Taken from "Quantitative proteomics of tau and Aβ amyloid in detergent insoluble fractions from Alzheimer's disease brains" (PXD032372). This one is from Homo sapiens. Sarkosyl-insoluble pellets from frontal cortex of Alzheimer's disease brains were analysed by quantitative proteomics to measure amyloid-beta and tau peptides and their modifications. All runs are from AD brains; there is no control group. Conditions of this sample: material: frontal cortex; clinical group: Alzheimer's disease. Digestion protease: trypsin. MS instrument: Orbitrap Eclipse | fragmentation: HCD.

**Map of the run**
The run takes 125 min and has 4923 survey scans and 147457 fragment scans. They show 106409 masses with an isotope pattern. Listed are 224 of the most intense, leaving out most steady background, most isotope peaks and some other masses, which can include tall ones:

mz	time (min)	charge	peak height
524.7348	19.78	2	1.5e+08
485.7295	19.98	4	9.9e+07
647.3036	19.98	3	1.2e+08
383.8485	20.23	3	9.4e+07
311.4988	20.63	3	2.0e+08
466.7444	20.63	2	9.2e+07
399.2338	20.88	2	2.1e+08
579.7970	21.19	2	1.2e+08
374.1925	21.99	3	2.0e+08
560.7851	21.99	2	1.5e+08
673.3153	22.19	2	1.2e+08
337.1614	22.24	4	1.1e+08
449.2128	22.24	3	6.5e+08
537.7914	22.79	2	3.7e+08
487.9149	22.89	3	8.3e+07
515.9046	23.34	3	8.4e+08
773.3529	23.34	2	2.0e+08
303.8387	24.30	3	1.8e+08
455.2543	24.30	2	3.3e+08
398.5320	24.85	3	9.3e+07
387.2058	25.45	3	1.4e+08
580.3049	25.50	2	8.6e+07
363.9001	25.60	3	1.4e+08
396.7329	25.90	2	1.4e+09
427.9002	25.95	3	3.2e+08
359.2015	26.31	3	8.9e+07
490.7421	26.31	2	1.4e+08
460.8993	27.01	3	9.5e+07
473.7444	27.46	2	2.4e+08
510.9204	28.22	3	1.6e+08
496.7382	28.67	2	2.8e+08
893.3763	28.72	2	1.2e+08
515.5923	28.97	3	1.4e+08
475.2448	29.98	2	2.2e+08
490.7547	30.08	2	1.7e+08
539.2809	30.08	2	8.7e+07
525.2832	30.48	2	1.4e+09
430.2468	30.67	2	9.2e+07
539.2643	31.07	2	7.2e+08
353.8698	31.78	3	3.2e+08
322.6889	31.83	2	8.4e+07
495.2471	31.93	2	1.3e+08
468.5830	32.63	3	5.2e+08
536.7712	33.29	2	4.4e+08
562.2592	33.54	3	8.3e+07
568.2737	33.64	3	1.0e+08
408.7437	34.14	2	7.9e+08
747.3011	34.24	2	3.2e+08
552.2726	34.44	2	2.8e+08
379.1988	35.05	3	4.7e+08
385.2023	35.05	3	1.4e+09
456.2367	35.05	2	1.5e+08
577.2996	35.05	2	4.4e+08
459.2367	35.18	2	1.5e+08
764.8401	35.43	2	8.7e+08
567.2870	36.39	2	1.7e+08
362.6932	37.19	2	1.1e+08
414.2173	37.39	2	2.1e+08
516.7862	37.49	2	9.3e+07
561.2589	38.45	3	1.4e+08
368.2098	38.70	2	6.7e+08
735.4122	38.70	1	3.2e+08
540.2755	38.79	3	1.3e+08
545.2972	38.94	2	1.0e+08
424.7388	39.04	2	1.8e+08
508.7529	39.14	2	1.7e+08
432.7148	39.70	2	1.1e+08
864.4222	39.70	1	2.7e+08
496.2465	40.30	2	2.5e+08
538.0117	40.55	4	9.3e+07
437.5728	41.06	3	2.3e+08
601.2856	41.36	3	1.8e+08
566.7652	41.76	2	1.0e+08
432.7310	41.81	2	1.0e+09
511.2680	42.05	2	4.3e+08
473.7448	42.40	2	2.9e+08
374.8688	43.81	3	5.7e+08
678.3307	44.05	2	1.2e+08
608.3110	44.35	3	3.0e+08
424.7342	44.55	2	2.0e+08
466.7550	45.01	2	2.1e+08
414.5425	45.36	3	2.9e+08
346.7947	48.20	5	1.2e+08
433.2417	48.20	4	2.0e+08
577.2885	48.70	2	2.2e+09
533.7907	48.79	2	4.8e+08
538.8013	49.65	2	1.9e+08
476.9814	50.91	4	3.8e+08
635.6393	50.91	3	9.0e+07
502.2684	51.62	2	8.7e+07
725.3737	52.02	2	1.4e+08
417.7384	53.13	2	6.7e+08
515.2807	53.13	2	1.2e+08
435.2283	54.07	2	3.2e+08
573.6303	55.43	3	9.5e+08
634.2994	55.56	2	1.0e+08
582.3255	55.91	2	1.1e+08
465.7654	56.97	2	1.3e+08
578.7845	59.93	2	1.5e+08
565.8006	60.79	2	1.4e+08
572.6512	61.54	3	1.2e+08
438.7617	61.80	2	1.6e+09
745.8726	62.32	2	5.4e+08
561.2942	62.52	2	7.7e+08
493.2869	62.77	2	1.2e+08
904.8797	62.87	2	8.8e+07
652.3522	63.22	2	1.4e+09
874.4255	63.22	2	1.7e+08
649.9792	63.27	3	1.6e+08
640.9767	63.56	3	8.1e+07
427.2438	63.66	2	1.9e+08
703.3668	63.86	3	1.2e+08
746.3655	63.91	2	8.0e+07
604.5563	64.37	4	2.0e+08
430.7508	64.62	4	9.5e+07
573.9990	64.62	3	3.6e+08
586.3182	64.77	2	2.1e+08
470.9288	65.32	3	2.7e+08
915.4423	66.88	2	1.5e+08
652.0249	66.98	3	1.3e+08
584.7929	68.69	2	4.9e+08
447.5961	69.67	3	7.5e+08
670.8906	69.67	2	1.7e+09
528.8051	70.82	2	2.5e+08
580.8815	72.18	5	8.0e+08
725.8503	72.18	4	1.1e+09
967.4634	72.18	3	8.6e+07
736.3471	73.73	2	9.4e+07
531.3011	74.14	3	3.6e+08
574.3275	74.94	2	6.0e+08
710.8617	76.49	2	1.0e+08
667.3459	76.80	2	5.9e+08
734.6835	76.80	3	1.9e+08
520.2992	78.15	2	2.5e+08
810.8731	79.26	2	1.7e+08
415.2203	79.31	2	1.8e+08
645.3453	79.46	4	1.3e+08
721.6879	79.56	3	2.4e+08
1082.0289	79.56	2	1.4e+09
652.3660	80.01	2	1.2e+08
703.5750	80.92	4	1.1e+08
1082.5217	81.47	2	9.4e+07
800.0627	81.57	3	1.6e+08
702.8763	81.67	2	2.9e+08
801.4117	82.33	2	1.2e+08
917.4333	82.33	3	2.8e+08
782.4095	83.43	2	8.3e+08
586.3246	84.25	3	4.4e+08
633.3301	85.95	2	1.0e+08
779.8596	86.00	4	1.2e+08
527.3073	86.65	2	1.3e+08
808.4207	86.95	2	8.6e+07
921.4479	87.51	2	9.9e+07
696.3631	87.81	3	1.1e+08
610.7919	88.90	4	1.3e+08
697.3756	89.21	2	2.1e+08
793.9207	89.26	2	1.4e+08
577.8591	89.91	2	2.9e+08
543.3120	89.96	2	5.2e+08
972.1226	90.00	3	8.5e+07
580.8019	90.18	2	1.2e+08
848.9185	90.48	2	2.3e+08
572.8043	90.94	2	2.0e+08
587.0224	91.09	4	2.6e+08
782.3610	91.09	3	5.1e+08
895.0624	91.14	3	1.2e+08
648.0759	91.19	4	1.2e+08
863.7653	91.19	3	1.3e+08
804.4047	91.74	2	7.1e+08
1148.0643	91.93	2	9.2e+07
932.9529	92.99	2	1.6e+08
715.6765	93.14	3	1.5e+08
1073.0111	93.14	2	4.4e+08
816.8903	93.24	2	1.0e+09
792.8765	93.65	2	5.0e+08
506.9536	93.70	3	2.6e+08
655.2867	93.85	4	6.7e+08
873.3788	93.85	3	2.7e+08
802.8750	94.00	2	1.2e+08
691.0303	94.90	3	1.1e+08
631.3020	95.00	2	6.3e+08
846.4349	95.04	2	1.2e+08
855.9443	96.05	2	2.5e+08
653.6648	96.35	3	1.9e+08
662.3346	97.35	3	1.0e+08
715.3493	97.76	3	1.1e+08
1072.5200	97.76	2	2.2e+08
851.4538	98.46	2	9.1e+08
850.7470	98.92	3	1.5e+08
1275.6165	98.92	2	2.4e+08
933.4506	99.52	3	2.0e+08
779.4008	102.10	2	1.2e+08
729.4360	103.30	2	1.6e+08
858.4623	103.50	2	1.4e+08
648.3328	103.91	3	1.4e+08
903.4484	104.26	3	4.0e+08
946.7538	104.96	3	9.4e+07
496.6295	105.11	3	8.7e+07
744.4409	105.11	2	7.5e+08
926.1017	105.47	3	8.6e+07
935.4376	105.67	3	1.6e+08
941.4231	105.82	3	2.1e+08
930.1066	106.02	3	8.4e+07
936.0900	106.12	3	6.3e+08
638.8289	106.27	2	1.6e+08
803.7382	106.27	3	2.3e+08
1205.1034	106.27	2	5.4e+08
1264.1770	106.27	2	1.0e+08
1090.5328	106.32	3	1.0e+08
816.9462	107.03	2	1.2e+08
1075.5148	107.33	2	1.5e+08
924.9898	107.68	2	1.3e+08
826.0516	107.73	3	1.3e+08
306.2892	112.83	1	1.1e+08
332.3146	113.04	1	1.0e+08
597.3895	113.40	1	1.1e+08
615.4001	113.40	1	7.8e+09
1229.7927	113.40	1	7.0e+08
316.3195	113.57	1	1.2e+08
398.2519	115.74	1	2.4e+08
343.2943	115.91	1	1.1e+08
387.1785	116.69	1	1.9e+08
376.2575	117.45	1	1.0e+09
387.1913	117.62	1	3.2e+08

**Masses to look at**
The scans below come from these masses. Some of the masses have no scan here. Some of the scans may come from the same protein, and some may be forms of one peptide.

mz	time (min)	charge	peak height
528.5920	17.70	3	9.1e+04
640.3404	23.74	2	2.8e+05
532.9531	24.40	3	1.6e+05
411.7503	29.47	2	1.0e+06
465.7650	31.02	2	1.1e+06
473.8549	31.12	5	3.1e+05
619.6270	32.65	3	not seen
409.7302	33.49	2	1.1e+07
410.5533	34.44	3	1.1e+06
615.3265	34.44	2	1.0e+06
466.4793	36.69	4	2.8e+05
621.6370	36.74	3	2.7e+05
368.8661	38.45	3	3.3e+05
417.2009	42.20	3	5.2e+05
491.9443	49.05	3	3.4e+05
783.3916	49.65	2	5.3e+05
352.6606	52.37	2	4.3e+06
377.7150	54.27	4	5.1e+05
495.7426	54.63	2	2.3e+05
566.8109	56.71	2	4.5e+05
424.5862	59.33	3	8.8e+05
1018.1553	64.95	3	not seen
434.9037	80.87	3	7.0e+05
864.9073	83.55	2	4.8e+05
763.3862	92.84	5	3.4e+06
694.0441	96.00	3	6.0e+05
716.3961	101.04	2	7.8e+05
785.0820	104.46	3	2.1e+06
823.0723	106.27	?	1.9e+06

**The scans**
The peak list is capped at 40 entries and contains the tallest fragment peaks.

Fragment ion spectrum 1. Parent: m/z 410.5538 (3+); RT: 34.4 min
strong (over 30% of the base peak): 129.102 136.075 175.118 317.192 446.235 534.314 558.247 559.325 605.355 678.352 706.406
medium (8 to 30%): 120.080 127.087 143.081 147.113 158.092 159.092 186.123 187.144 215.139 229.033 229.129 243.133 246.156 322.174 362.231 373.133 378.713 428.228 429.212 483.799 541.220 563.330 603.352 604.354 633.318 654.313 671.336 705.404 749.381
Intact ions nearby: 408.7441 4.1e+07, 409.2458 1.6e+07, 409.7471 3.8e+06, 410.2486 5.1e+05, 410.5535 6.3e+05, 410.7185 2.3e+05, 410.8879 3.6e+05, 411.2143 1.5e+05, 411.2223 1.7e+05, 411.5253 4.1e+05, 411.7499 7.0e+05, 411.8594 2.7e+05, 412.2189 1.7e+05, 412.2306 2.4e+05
Call: GKDQELLEAAR (99%)
Protein: Ankyrin repeat and sterile alpha motif domain-containing protein 1B (ANKS1B, Q7Z6G8)
Peak annotations: 143.08 internal AA, 158.09 y1-NH3, 175.12 y1, 186.12 b2, 215.14 internal EL-CO, 229.13 y2-NH3, 243.13 internal EL, 246.16 y2, 317.19 y3, 373.13 internal DQE, 428.23 y4-H2O, 429.21 b4, 446.24 y4, 541.22 b5-NH3, 558.25 b5, 559.33 y5, 654.31 b6-NH3, 671.34 b6

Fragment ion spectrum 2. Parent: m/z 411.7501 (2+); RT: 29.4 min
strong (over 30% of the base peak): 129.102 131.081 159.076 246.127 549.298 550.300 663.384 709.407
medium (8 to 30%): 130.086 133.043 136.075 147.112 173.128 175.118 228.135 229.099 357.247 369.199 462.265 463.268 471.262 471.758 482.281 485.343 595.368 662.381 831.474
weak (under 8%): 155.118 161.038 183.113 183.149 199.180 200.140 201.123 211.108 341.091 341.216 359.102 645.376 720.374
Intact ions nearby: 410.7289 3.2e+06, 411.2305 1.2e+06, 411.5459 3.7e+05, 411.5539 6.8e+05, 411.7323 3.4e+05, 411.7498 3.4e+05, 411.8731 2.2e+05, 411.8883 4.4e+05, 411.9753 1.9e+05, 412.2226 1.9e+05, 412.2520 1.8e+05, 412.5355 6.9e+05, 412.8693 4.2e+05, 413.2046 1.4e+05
Call: INLIGHR (80%)
Protein: Ankyrin repeat and sterile alpha motif domain-containing protein 1B (ANKS1B, Q7Z6G8), if the peptide is right
Peak annotations: 175.12 y1, 200.14 a2, 211.11 b2-NH3, 228.14 b2, 341.22 b3, 369.20 y3, 482.28 y4, 595.37 y5, 709.41 y6

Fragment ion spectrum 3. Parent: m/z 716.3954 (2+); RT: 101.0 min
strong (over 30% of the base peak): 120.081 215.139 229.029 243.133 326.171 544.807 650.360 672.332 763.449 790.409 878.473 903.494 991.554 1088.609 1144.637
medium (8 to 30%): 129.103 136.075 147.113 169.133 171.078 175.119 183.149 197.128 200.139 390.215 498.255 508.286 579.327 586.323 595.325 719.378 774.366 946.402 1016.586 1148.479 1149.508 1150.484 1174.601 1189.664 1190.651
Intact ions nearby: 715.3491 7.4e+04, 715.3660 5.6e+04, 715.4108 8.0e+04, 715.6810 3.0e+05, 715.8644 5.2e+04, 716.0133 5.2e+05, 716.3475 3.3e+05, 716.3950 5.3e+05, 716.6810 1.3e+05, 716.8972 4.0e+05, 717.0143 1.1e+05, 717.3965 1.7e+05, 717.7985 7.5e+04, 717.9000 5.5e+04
Call: LETPLDLAALYGR (99%)
Protein: Ankyrin repeat and sterile alpha motif domain-containing protein 1B (ANKS1B, Q7Z6G8)
Peak annotations: 136.08 imm(Y), 175.12 y1, 215.14 a2, 243.13 b2, 326.17 b3-H2O, 508.29 y4, 544.81 y10^2+, 579.33 y5, 586.32 y11-H2O^2+, 595.33 y11^2+, 650.36 y6, 763.45 y7, 878.47 y8, 991.55 y9, 1088.61 y10, 1189.66 y11

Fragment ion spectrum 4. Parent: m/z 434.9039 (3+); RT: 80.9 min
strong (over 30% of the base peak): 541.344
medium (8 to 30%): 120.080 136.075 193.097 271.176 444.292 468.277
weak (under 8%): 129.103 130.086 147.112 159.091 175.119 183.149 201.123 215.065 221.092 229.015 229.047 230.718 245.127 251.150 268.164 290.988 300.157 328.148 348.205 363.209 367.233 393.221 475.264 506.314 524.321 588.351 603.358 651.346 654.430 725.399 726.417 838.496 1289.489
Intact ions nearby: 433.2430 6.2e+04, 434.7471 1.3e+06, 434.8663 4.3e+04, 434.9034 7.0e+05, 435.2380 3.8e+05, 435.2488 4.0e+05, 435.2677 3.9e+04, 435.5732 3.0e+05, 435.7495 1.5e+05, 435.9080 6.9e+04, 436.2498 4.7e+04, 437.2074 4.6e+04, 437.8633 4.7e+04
Call: GYFPIHLAAWK (99%)
Protein: Ankyrin repeat and sterile alpha motif domain-containing protein 1B (ANKS1B, Q7Z6G8)
Peak annotations: 120.08 imm(F), 129.10 y1-H2O, 130.09 y1-NH3, 136.08 imm(Y), 147.11 y1, 159.09 imm(W), 193.10 a2, 221.09 b2, 348.21 internal PIH, 363.21 y6^2+, 393.22 internal HLAA, 468.28 y8^2+, 475.26 y4, 588.35 y5, 603.36 internal PIHLAA, 725.40 y6, 838.50 y7

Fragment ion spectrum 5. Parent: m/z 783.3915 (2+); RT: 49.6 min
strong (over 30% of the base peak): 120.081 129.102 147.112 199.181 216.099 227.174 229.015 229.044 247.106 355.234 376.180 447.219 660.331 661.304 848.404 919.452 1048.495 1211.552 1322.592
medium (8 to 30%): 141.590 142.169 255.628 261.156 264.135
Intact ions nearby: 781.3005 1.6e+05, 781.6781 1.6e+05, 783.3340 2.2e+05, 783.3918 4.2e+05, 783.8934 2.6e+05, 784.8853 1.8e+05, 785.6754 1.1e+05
Call: LLQYEASTNVADNK (99%)
Protein: Ankyrin repeat and sterile alpha motif domain-containing protein 1B (ANKS1B, Q7Z6G8)
Peak annotations: 129.10 y1-H2O, 147.11 y1, 199.18 a2, 216.10 internal TN, 227.17 b2, 261.16 y2, 355.23 b3, 376.18 y3, 447.22 y4, 660.33 y6, 661.30 y12-H2O^2+, 848.40 y8, 919.45 y9, 1048.50 y10, 1211.55 y11, 1322.59 y12-NH3

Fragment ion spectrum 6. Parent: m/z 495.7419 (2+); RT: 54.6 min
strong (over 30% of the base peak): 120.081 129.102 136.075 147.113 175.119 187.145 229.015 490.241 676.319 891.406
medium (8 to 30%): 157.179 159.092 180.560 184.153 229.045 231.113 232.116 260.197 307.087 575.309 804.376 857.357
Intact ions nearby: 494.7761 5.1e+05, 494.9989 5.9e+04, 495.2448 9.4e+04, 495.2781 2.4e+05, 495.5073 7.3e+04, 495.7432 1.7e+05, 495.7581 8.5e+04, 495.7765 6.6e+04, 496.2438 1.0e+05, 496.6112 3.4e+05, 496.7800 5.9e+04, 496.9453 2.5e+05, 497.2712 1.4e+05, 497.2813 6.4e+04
Call: VSQWWER (95%)
Protein: Very-long-chain (3R)-3-hydroxyacyl-CoA dehydratase 3 (HACD3, Q9P035)
Peak annotations: 159.09 imm(W), 175.12 y1, 490.24 y3, 676.32 y4, 804.38 y5, 891.41 y6

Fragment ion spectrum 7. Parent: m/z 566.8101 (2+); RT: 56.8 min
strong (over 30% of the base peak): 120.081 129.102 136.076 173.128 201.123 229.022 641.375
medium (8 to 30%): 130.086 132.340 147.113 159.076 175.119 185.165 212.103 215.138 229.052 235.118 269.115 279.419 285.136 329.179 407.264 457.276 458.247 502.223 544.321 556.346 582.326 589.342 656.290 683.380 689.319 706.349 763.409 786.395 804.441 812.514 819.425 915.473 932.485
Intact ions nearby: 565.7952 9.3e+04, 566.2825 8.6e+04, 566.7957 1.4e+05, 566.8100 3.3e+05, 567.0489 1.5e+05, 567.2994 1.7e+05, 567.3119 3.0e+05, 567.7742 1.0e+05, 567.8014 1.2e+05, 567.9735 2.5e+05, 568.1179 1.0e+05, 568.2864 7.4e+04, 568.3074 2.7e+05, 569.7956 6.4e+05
Call: TVQKVLC[Carbamidomethyl]ER (98%)
Protein: Isoform 2 of Transcription factor ATOH8 (ATOH8, Q96SQ7-2)
Peak annotations: 173.13 a2, 175.12 y1, 201.12 b2, 329.18 b3, 457.28 b4, 458.25 y7-NH3^2+, 556.35 b5, 804.44 y6, 915.47 y7-NH3, 932.49 y7

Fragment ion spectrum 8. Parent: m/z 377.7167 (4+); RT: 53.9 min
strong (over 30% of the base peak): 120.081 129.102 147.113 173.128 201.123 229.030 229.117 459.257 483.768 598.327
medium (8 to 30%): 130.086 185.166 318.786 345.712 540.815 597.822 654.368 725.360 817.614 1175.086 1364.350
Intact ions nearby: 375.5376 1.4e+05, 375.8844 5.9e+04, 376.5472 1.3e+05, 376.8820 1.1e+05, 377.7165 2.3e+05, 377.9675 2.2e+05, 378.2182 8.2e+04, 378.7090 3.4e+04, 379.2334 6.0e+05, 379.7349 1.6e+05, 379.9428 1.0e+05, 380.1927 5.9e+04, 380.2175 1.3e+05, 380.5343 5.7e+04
Call: TVLDILKEHPSQK (99%)
Protein: Ankyrin repeat and sterile alpha motif domain-containing protein 1B (ANKS1B, Q7Z6G8)
Peak annotations: 129.10 y1-H2O, 130.09 y1-NH3, 147.11 y1, 173.13 a2, 201.12 b2, 229.12 internal LD, 459.26 y4, 483.77 y8^2+, 597.82 y10^2+, 654.37 y11^2+, 725.36 y6

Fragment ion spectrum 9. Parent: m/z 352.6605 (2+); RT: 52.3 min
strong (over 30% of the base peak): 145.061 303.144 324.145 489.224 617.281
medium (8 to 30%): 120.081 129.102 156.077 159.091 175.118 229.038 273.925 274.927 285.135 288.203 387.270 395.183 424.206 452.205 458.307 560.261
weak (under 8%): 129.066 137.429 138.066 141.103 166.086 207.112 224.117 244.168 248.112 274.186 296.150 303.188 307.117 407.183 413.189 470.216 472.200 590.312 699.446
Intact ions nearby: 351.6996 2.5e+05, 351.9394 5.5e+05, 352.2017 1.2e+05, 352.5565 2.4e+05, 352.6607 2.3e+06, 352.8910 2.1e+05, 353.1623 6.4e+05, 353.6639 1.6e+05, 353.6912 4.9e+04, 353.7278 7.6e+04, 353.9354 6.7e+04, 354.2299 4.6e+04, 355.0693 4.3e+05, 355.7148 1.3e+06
Call: SGAPGC[Carbamidomethyl]R (98%)
Protein: Isoform 1 of Codanin-1 (CDAN1, Q8IWY9-1)
Peak annotations: 145.06 b2, 175.12 y1, 472.20 y4-NH3, 489.22 y4, 560.26 y5, 617.28 y6

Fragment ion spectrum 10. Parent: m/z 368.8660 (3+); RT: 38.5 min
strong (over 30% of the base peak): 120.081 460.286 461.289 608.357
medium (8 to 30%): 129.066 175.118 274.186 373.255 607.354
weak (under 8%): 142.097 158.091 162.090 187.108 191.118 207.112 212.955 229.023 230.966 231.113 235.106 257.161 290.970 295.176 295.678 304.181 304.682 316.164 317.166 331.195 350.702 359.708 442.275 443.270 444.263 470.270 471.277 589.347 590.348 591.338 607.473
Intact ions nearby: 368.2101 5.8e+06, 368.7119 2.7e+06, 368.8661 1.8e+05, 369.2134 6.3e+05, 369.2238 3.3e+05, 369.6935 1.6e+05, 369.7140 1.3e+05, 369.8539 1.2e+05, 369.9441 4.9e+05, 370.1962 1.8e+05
Call: unidentified

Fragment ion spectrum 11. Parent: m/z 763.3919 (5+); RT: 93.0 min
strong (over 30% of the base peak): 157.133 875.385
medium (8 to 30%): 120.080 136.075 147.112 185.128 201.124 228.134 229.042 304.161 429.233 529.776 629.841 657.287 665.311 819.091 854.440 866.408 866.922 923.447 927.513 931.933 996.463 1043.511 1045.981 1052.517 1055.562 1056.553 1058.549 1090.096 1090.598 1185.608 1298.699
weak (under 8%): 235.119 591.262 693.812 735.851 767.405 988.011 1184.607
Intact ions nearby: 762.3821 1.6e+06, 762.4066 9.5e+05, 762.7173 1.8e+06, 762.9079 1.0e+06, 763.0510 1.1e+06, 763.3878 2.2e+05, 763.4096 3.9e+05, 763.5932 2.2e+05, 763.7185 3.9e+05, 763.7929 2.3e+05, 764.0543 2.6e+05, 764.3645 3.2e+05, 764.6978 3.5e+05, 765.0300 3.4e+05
Call: SGGARPGALSFGVTTC[Carbamidomethyl]DPGTLRPADLPFSPEALVDRK (60%)
Protein: E3 ubiquitin-protein ligase NEURL1 (NEURL1, O76050), if the peptide is right
Peak annotations: 120.08 imm(F), 147.11 y1, 529.78 b12^2+, 629.84 b14^2+, 767.41 b9, 854.44 b10, 866.41 b18^2+, 927.51 y8, 1058.55 b12, 1090.10 y20^2+

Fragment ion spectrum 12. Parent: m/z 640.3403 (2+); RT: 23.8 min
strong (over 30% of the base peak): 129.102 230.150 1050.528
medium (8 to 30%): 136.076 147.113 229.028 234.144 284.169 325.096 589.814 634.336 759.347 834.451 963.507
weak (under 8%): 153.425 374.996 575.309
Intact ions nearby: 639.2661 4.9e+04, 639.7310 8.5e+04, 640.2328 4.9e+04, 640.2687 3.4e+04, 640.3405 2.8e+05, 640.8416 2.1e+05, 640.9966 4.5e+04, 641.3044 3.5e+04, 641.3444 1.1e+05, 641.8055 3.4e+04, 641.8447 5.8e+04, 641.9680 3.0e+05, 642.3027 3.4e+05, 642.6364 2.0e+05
Call: TKSETVTGELSK (99%)
Protein: Ankyrin repeat and sterile alpha motif domain-containing protein 1B (ANKS1B, Q7Z6G8)
Peak annotations: 129.10 y1-H2O, 147.11 y1, 230.15 b2, 234.14 y2, 589.81 y11^2+, 634.34 y6, 834.45 y8, 963.51 y9, 1050.53 y10

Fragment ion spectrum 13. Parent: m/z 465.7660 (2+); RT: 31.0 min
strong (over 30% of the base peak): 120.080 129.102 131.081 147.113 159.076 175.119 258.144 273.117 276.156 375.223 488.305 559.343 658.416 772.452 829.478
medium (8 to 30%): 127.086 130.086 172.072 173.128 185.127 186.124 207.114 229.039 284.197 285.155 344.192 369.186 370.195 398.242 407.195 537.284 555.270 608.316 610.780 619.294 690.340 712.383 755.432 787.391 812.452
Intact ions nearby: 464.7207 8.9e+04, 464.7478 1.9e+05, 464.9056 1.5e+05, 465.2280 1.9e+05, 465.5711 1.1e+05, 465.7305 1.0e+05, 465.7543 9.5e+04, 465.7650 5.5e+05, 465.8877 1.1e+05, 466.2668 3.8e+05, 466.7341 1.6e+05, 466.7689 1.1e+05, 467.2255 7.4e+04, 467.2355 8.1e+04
Call: TGNVALVEK (99%)
Protein: Ankyrin repeat and sterile alpha motif domain-containing protein 1B (ANKS1B, Q7Z6G8)
Peak annotations: 129.10 y1-H2O, 130.09 y1-NH3, 131.08 a2, 147.11 y1, 159.08 b2, 172.07 internal GN, 185.13 internal AL, 258.14 y2-H2O, 273.12 b3, 276.16 y2, 284.20 internal VAL, 285.16 internal NVA, 375.22 y3, 398.24 internal NVAL, 488.31 y4, 559.34 y5, 658.42 y6, 755.43 y7-NH3, 772.45 y7, 812.45 y8-NH3, 829.48 y8

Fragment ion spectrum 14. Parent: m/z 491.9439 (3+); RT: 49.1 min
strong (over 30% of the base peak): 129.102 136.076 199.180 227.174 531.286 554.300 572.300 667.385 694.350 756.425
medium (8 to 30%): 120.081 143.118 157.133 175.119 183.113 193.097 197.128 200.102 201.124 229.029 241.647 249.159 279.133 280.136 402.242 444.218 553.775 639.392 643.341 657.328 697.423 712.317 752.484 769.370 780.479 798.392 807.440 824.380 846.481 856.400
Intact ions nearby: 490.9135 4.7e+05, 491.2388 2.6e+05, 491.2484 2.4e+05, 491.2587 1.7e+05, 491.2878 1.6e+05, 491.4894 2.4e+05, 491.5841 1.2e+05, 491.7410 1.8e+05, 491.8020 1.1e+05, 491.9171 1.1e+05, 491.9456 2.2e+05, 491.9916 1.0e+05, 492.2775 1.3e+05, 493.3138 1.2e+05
Call: SNRPVLIYEQVR (99%)
Protein: E3 ubiquitin-protein ligase NEURL1 (NEURL1, O76050)
Peak annotations: 136.08 imm(Y), 175.12 y1, 402.24 y3, 531.29 y4, 554.30 b5, 639.39 a6, 667.39 b6, 694.35 y5, 780.48 b7, 807.44 y6

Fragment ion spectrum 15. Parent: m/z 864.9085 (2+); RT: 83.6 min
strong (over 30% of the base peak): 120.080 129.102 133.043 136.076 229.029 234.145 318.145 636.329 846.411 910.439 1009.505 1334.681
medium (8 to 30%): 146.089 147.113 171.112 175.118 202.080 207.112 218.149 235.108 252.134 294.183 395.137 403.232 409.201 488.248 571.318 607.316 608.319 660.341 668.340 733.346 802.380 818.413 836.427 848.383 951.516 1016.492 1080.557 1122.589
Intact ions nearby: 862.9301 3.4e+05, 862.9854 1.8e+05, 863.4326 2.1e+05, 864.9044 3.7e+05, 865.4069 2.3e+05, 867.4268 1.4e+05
Call: YAC[Carbamidomethyl]PDLVSQSGFWAK (99%)
Protein: E3 ubiquitin-protein ligase NEURL1 (NEURL1, O76050)
Peak annotations: 120.08 imm(F), 129.10 y1-H2O, 133.04 imm(C(cam)), 136.08 imm(Y), 147.11 y1, 207.11 a2, 218.15 y2, 235.11 b2, 395.14 b3, 608.32 y5, 910.44 y8, 1009.51 y9, 1122.59 y10, 1334.68 y12

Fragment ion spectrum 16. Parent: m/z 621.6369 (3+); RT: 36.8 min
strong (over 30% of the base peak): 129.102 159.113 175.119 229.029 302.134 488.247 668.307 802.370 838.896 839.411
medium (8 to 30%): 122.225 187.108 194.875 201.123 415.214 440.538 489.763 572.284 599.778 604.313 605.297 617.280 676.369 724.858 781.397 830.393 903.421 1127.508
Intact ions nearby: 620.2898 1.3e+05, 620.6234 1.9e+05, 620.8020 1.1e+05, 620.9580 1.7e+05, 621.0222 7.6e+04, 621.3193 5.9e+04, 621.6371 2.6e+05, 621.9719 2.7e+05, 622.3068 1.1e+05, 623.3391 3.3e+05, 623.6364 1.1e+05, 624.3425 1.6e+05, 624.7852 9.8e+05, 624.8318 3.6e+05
Call: SVDLLHASHTGQEPSER (99%)
Protein: Ankyrin repeat and sterile alpha motif domain-containing protein 1B (ANKS1B, Q7Z6G8)
Peak annotations: 159.11 a2, 175.12 y1, 187.11 b2, 302.13 b3, 415.21 b4, 488.25 y4, 599.78 y11^2+, 617.28 y5, 668.31 y12^2+, 724.86 y13^2+, 781.40 y14^2+, 802.37 y7, 830.39 y15-NH3^2+, 838.90 y15^2+, 903.42 y8, 1127.51 y10

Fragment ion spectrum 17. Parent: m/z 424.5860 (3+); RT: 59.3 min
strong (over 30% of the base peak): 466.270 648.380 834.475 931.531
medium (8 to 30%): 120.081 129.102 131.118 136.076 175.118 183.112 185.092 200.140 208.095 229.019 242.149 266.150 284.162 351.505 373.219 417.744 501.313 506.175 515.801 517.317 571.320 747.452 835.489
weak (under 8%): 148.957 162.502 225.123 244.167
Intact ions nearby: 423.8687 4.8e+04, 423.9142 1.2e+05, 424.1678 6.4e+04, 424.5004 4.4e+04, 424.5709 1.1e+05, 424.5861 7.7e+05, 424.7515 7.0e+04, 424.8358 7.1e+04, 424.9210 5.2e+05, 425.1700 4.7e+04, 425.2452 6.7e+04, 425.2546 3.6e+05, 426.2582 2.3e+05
Call: LQVPSVFKPTR (99%)
Protein: Sodium-driven chloride bicarbonate exchanger (SLC4A10, Q6U841) (or a close relative)
Peak annotations: 120.08 imm(F), 175.12 y1, 185.09 internal PS, 225.12 b2-NH3, 242.15 b2, 266.15 internal VPS-H2O, 284.16 internal VPS, 373.22 y3, 417.74 y7^2+, 466.27 y8^2+, 501.31 y4, 515.80 y9^2+, 571.32 y10-NH3^2+, 648.38 y5, 747.45 y6, 834.48 y7, 931.53 y8

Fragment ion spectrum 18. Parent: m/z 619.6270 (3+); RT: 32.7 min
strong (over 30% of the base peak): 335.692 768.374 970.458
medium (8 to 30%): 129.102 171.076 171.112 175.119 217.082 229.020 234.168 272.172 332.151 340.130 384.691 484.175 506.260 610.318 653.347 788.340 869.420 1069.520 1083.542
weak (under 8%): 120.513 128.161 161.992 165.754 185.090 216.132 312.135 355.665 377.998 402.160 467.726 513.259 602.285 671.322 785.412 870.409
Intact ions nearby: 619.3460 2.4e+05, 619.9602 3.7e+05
Call: TDNASEVAVTTPGTSNHR (99%)
Protein: Ankyrin repeat and sterile alpha motif domain-containing protein 1B (ANKS1B, Q7Z6G8)
Peak annotations: 171.11 internal VA, 175.12 y1, 217.08 b2, 384.69 y7^2+, 402.16 b4, 513.26 y4, 671.32 y6, 768.37 y7, 788.34 b8, 869.42 y8

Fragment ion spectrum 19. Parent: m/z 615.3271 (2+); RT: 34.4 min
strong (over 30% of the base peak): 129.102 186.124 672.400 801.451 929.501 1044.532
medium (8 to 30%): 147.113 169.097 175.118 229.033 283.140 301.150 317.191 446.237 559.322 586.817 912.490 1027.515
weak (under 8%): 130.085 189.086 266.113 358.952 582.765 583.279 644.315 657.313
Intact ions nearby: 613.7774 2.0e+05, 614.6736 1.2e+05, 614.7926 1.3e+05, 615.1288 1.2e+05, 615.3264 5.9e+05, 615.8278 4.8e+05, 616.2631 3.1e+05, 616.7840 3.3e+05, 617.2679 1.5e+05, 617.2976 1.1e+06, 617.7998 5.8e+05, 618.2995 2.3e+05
Same neutral mass as scan 1, in a different charge state and at about the same time. The peaks in common include scan 1's b2, y1, y3, y4 and y5.
Call: GKDQELLEAAR (99%)
Protein: Ankyrin repeat and sterile alpha motif domain-containing protein 1B (ANKS1B, Q7Z6G8)
Peak annotations: 169.10 b2-NH3, 175.12 y1, 186.12 b2, 283.14 b3-H2O, 301.15 b3, 317.19 y3, 446.24 y4, 559.32 y5, 586.82 y10^2+, 672.40 y6, 801.45 y7, 912.49 y8-NH3, 929.50 y8, 1027.52 y9-NH3, 1044.53 y9

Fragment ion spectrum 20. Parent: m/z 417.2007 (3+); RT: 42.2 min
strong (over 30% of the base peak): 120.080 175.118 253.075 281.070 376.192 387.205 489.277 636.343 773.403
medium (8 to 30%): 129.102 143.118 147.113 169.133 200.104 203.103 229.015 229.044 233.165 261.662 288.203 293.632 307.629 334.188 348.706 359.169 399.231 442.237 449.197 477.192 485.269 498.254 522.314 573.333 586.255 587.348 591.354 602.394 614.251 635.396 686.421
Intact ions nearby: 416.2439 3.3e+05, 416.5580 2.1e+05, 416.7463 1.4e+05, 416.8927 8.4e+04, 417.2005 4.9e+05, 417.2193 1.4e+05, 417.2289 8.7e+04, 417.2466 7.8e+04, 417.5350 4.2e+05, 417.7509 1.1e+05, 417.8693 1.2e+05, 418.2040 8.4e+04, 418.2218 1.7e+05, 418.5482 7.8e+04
Call: no peptide assigned

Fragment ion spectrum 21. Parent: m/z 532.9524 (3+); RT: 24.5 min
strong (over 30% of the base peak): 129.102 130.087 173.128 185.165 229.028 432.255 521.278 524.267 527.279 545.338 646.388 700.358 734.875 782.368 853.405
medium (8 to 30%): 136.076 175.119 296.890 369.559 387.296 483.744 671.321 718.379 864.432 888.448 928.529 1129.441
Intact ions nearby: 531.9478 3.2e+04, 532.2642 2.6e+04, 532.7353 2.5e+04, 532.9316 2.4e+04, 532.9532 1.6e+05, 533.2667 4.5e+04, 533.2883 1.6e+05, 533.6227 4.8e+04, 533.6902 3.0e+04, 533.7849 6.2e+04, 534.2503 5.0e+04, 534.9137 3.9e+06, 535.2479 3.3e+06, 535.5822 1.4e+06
Call: KSNQLENHTIVGTR (90%)
Protein: Ankyrin repeat and sterile alpha motif domain-containing protein 1B (ANKS1B, Q7Z6G8)
Peak annotations: 175.12 y1, 432.26 y4, 527.28 prec-NH3^3+, 545.34 y5, 646.39 y6, 700.36 b6, 734.88 y13^2+

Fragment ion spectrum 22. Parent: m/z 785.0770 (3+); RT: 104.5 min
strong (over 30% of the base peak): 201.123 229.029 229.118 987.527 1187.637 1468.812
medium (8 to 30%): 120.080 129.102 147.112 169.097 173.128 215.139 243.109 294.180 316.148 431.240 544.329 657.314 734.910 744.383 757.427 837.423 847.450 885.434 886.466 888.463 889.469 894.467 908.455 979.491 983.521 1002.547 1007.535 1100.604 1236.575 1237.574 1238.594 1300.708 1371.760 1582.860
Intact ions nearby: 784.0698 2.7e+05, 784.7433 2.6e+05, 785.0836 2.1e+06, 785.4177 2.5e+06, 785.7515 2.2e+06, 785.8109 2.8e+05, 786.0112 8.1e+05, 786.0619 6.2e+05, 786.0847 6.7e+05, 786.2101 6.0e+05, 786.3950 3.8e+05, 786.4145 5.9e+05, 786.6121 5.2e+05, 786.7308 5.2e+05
Call: VELSDVQNPAISITENVLHFK (90%)
Protein: Very-long-chain (3R)-3-hydroxyacyl-CoA dehydratase 3 (HACD3, Q9P035)
Peak annotations: 120.08 imm(F), 129.10 y1-H2O, 147.11 y1, 169.10 internal PA, 201.12 a2, 215.14 internal IT, 229.12 b2, 243.11 internal QN, 294.18 y2, 316.15 internal LSD, 431.24 y3, 544.33 y4, 734.91 y13^2+, 757.43 y6, 847.45 y15-NH3^2+, 885.43 b8, 886.47 y7, 987.53 y8, 1100.60 y9, 1187.64 y10, 1300.71 y11, 1371.76 y12, 1468.81 y13, 1582.86 y14

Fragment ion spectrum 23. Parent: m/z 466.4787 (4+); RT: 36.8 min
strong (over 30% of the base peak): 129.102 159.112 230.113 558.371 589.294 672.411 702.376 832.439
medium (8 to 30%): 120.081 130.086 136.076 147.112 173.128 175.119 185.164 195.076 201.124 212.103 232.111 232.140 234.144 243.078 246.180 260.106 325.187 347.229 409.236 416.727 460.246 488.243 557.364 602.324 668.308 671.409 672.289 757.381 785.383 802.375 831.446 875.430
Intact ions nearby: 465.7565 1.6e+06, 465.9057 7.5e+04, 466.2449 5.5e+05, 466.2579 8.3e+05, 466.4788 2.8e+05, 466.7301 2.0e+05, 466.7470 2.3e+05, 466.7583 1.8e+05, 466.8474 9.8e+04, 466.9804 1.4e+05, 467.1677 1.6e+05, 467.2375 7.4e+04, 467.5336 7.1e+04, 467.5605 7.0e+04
Same neutral mass as scan 16, in a different charge state and at about the same time. Shared peaks include that scan's y1, y4, y7 and y12^2+.
Call: SVDLLHASHTGQEPSER (90%)
Protein: Ankyrin repeat and sterile alpha motif domain-containing protein 1B (ANKS1B, Q7Z6G8)
Peak annotations: 159.11 a2, 175.12 y1, 488.24 y4, 668.31 y12^2+, 802.38 y7

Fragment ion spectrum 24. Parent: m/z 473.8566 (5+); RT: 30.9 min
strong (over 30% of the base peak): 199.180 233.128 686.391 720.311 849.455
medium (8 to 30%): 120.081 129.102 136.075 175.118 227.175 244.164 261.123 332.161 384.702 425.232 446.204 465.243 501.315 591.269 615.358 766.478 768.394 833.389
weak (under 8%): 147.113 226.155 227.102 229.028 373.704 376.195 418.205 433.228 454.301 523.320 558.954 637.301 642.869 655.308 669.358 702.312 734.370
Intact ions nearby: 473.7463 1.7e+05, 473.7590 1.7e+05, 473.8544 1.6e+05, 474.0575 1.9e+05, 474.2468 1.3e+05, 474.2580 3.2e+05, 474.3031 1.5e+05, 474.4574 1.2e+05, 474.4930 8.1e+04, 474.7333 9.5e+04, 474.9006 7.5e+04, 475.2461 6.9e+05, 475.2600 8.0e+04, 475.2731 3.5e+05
Call: KGGHSSTLPESFENKPSKPIPK (90%)
Protein: Ankyrin repeat and sterile alpha motif domain-containing protein 1B (ANKS1B, Q7Z6G8)
Peak annotations: 120.08 imm(F), 129.10 y1-H2O, 147.11 y1, 226.16 y2-H2O, 244.16 y2, 376.20 b8-NH3^2+, 384.70 b8^2+, 433.23 b9^2+, 454.30 y4, 523.32 internal PSKPI, 637.30 b7-H2O, 642.87 y11^2+, 655.31 b7, 686.39 y12^2+, 766.48 y7, 768.39 b8

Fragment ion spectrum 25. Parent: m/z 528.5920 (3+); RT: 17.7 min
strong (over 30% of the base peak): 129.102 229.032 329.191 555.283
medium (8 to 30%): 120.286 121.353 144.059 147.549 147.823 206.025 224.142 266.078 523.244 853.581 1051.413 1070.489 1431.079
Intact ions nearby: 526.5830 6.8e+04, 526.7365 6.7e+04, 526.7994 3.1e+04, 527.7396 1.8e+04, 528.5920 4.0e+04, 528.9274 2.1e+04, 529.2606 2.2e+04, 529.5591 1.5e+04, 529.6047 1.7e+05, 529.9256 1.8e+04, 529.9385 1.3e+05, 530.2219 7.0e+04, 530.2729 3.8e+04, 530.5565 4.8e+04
Call: KEDEGAAEAKPEPGR (60%)
Protein: Serine/threonine-protein kinase WNK2 (WNK2, Q9Y3S1), if the peptide is right
Peak annotations: 329.19 y3, 555.28 y5

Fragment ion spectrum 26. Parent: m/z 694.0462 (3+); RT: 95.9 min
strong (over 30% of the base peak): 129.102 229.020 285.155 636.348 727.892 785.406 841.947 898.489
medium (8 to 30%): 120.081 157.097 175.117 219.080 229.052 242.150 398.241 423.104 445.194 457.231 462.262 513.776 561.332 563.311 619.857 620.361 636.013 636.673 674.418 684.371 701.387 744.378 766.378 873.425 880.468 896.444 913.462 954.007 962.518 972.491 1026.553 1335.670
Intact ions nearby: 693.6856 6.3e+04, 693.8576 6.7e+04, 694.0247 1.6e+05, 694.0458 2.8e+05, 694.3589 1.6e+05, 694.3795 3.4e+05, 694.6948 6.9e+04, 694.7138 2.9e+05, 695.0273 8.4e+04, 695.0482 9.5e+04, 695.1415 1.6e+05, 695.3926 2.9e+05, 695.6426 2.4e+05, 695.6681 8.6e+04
Call: GVQLLDSELVLPDC[Carbamidomethyl]LRPR (99%)
Protein: E3 ubiquitin-protein ligase NEURL1 (NEURL1, O76050)
Peak annotations: 129.10 a2, 157.10 b2, 175.12 y1, 242.15 internal QL, 285.16 b3, 398.24 b4, 445.19 internal LDSE, 457.23 y7^2+, 513.78 y8^2+, 563.31 y9^2+, 619.86 y10^2+, 620.36 y10^2+ iso1, 684.37 y11^2+, 701.39 y5, 727.89 y12^2+, 785.41 y13^2+, 841.95 y14^2+, 896.44 y7-NH3, 898.49 y15^2+, 913.46 y7, 954.01 y16-NH3^2+, 962.52 y16^2+, 1026.55 y8

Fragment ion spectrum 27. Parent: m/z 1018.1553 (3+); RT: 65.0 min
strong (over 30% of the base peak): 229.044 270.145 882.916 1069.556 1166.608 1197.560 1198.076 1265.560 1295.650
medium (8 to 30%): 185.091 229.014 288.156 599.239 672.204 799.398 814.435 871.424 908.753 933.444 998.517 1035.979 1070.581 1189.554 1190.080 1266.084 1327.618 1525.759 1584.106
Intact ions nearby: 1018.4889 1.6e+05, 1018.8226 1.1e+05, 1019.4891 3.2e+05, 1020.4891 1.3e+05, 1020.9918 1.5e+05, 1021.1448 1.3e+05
Call: STVLEEPVQEDATQETHISSPVESPSQK (60%)
Protein: Ankyrin repeat and sterile alpha motif domain-containing protein 1B (ANKS1B, Q7Z6G8), if the peptide is right
Peak annotations: 270.15 b3-H2O, 288.16 b3, 1189.55 b22^2+, 1197.56 y22^2+, 1295.65 y12, 1525.76 y14

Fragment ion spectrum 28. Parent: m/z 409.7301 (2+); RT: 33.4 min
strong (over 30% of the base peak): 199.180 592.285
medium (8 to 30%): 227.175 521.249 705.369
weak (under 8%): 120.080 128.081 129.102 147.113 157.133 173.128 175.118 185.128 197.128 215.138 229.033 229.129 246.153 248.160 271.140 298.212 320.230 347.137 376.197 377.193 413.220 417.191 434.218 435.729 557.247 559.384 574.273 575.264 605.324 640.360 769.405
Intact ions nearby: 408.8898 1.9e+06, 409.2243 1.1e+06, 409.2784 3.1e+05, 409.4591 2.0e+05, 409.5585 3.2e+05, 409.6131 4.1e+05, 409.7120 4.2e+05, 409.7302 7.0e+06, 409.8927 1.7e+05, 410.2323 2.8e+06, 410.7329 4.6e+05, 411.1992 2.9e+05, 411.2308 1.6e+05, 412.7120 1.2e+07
Call: LLGASMAR (60%); LLAGSMAR (20%)
Protein: Polypeptide N-acetylgalactosaminyltransferase-like 6 (GALNTL6, Q49A17), if the peptide is right
Peak annotations for the leading candidate: 175.12 y1, 199.18 a2, 227.18 b2, 229.13 y2-NH3, 246.15 y2, 347.14 internal GASM, 377.19 y3, 574.27 y6-H2O, 575.26 y6-NH3, 592.29 y6, 705.37 y7

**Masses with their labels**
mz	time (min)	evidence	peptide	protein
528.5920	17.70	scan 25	KEDEGAAEAKPEPGR (uncertain)	WNK2, if the peptide is right
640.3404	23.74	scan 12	TKSETVTGELSK	ANKS1B
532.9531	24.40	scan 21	KSNQLENHTIVGTR	ANKS1B
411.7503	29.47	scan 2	INLIGHR (uncertain)	ANKS1B, if the peptide is right
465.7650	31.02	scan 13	TGNVALVEK	ANKS1B
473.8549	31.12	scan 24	KGGHSSTLPESFENKPSKPIPK	ANKS1B
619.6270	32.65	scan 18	TDNASEVAVTTPGTSNHR	ANKS1B
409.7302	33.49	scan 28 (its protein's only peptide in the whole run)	LLGASMAR (uncertain)	GALNTL6, if the peptide is right (rests on one peptide)
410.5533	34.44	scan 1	GKDQELLEAAR	ANKS1B
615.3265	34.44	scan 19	GKDQELLEAAR	ANKS1B
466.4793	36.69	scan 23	SVDLLHASHTGQEPSER	ANKS1B
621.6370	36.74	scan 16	SVDLLHASHTGQEPSER	ANKS1B
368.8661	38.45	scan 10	unassigned	-
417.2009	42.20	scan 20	unassigned	-
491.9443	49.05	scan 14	SNRPVLIYEQVR	NEURL1
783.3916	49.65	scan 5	LLQYEASTNVADNK	ANKS1B
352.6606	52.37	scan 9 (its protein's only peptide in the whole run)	SGAPGC[Carbamidomethyl]R	CDAN1 (rests on one peptide)
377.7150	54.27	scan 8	TVLDILKEHPSQK	ANKS1B
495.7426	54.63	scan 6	VSQWWER	HACD3
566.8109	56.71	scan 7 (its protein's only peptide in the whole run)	TVQKVLC[Carbamidomethyl]ER	ATOH8 (rests on one peptide)
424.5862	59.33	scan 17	LQVPSVFKPTR	SLC4A10 (or a close relative)
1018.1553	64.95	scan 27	STVLEEPVQEDATQETHISSPVESPSQK (uncertain)	ANKS1B, if the peptide is right
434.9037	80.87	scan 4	GYFPIHLAAWK	ANKS1B
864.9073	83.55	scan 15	YAC[Carbamidomethyl]PDLVSQSGFWAK	NEURL1
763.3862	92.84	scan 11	SGGARPGALSFGVTTC[Carbamidomethyl]DPGTLRPADLPFSPEALVDRK (uncertain)	NEURL1, if the peptide is right
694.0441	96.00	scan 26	GVQLLDSELVLPDC[Carbamidomethyl]LRPR	NEURL1
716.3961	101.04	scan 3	LETPLDLAALYGR	ANKS1B
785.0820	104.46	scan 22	VELSDVQNPAISITENVLHFK	HACD3
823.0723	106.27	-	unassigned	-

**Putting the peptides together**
- Scans 1, 3, 4, 5, 8, 12, 13, 16, 18, 19, 21, 23 and 24: 11 peptides of Ankyrin repeat and sterile alpha motif domain-containing protein 1B (ANKS1B, Q7Z6G8). These scans cover residues 2-21, 78-102, 161-173, 261-273, 319-330, 479-496, 677-690, 1194-1215 and 1223-1239 of its 1248 residues. Scans 2 and 27 may belong here too.
- Scans 6 and 22: 2 peptides of Very-long-chain (3R)-3-hydroxyacyl-CoA dehydratase 3 (HACD3, Q9P035). These scans cover residues 23-43 and 86-92 of its 362 residues.
- Scans 14, 15 and 26: 3 peptides of E3 ubiquitin-protein ligase NEURL1 (NEURL1, O76050). These scans cover residues 96-107, 141-155 and 212-229 of its 574 residues. Scan 11 may belong here too.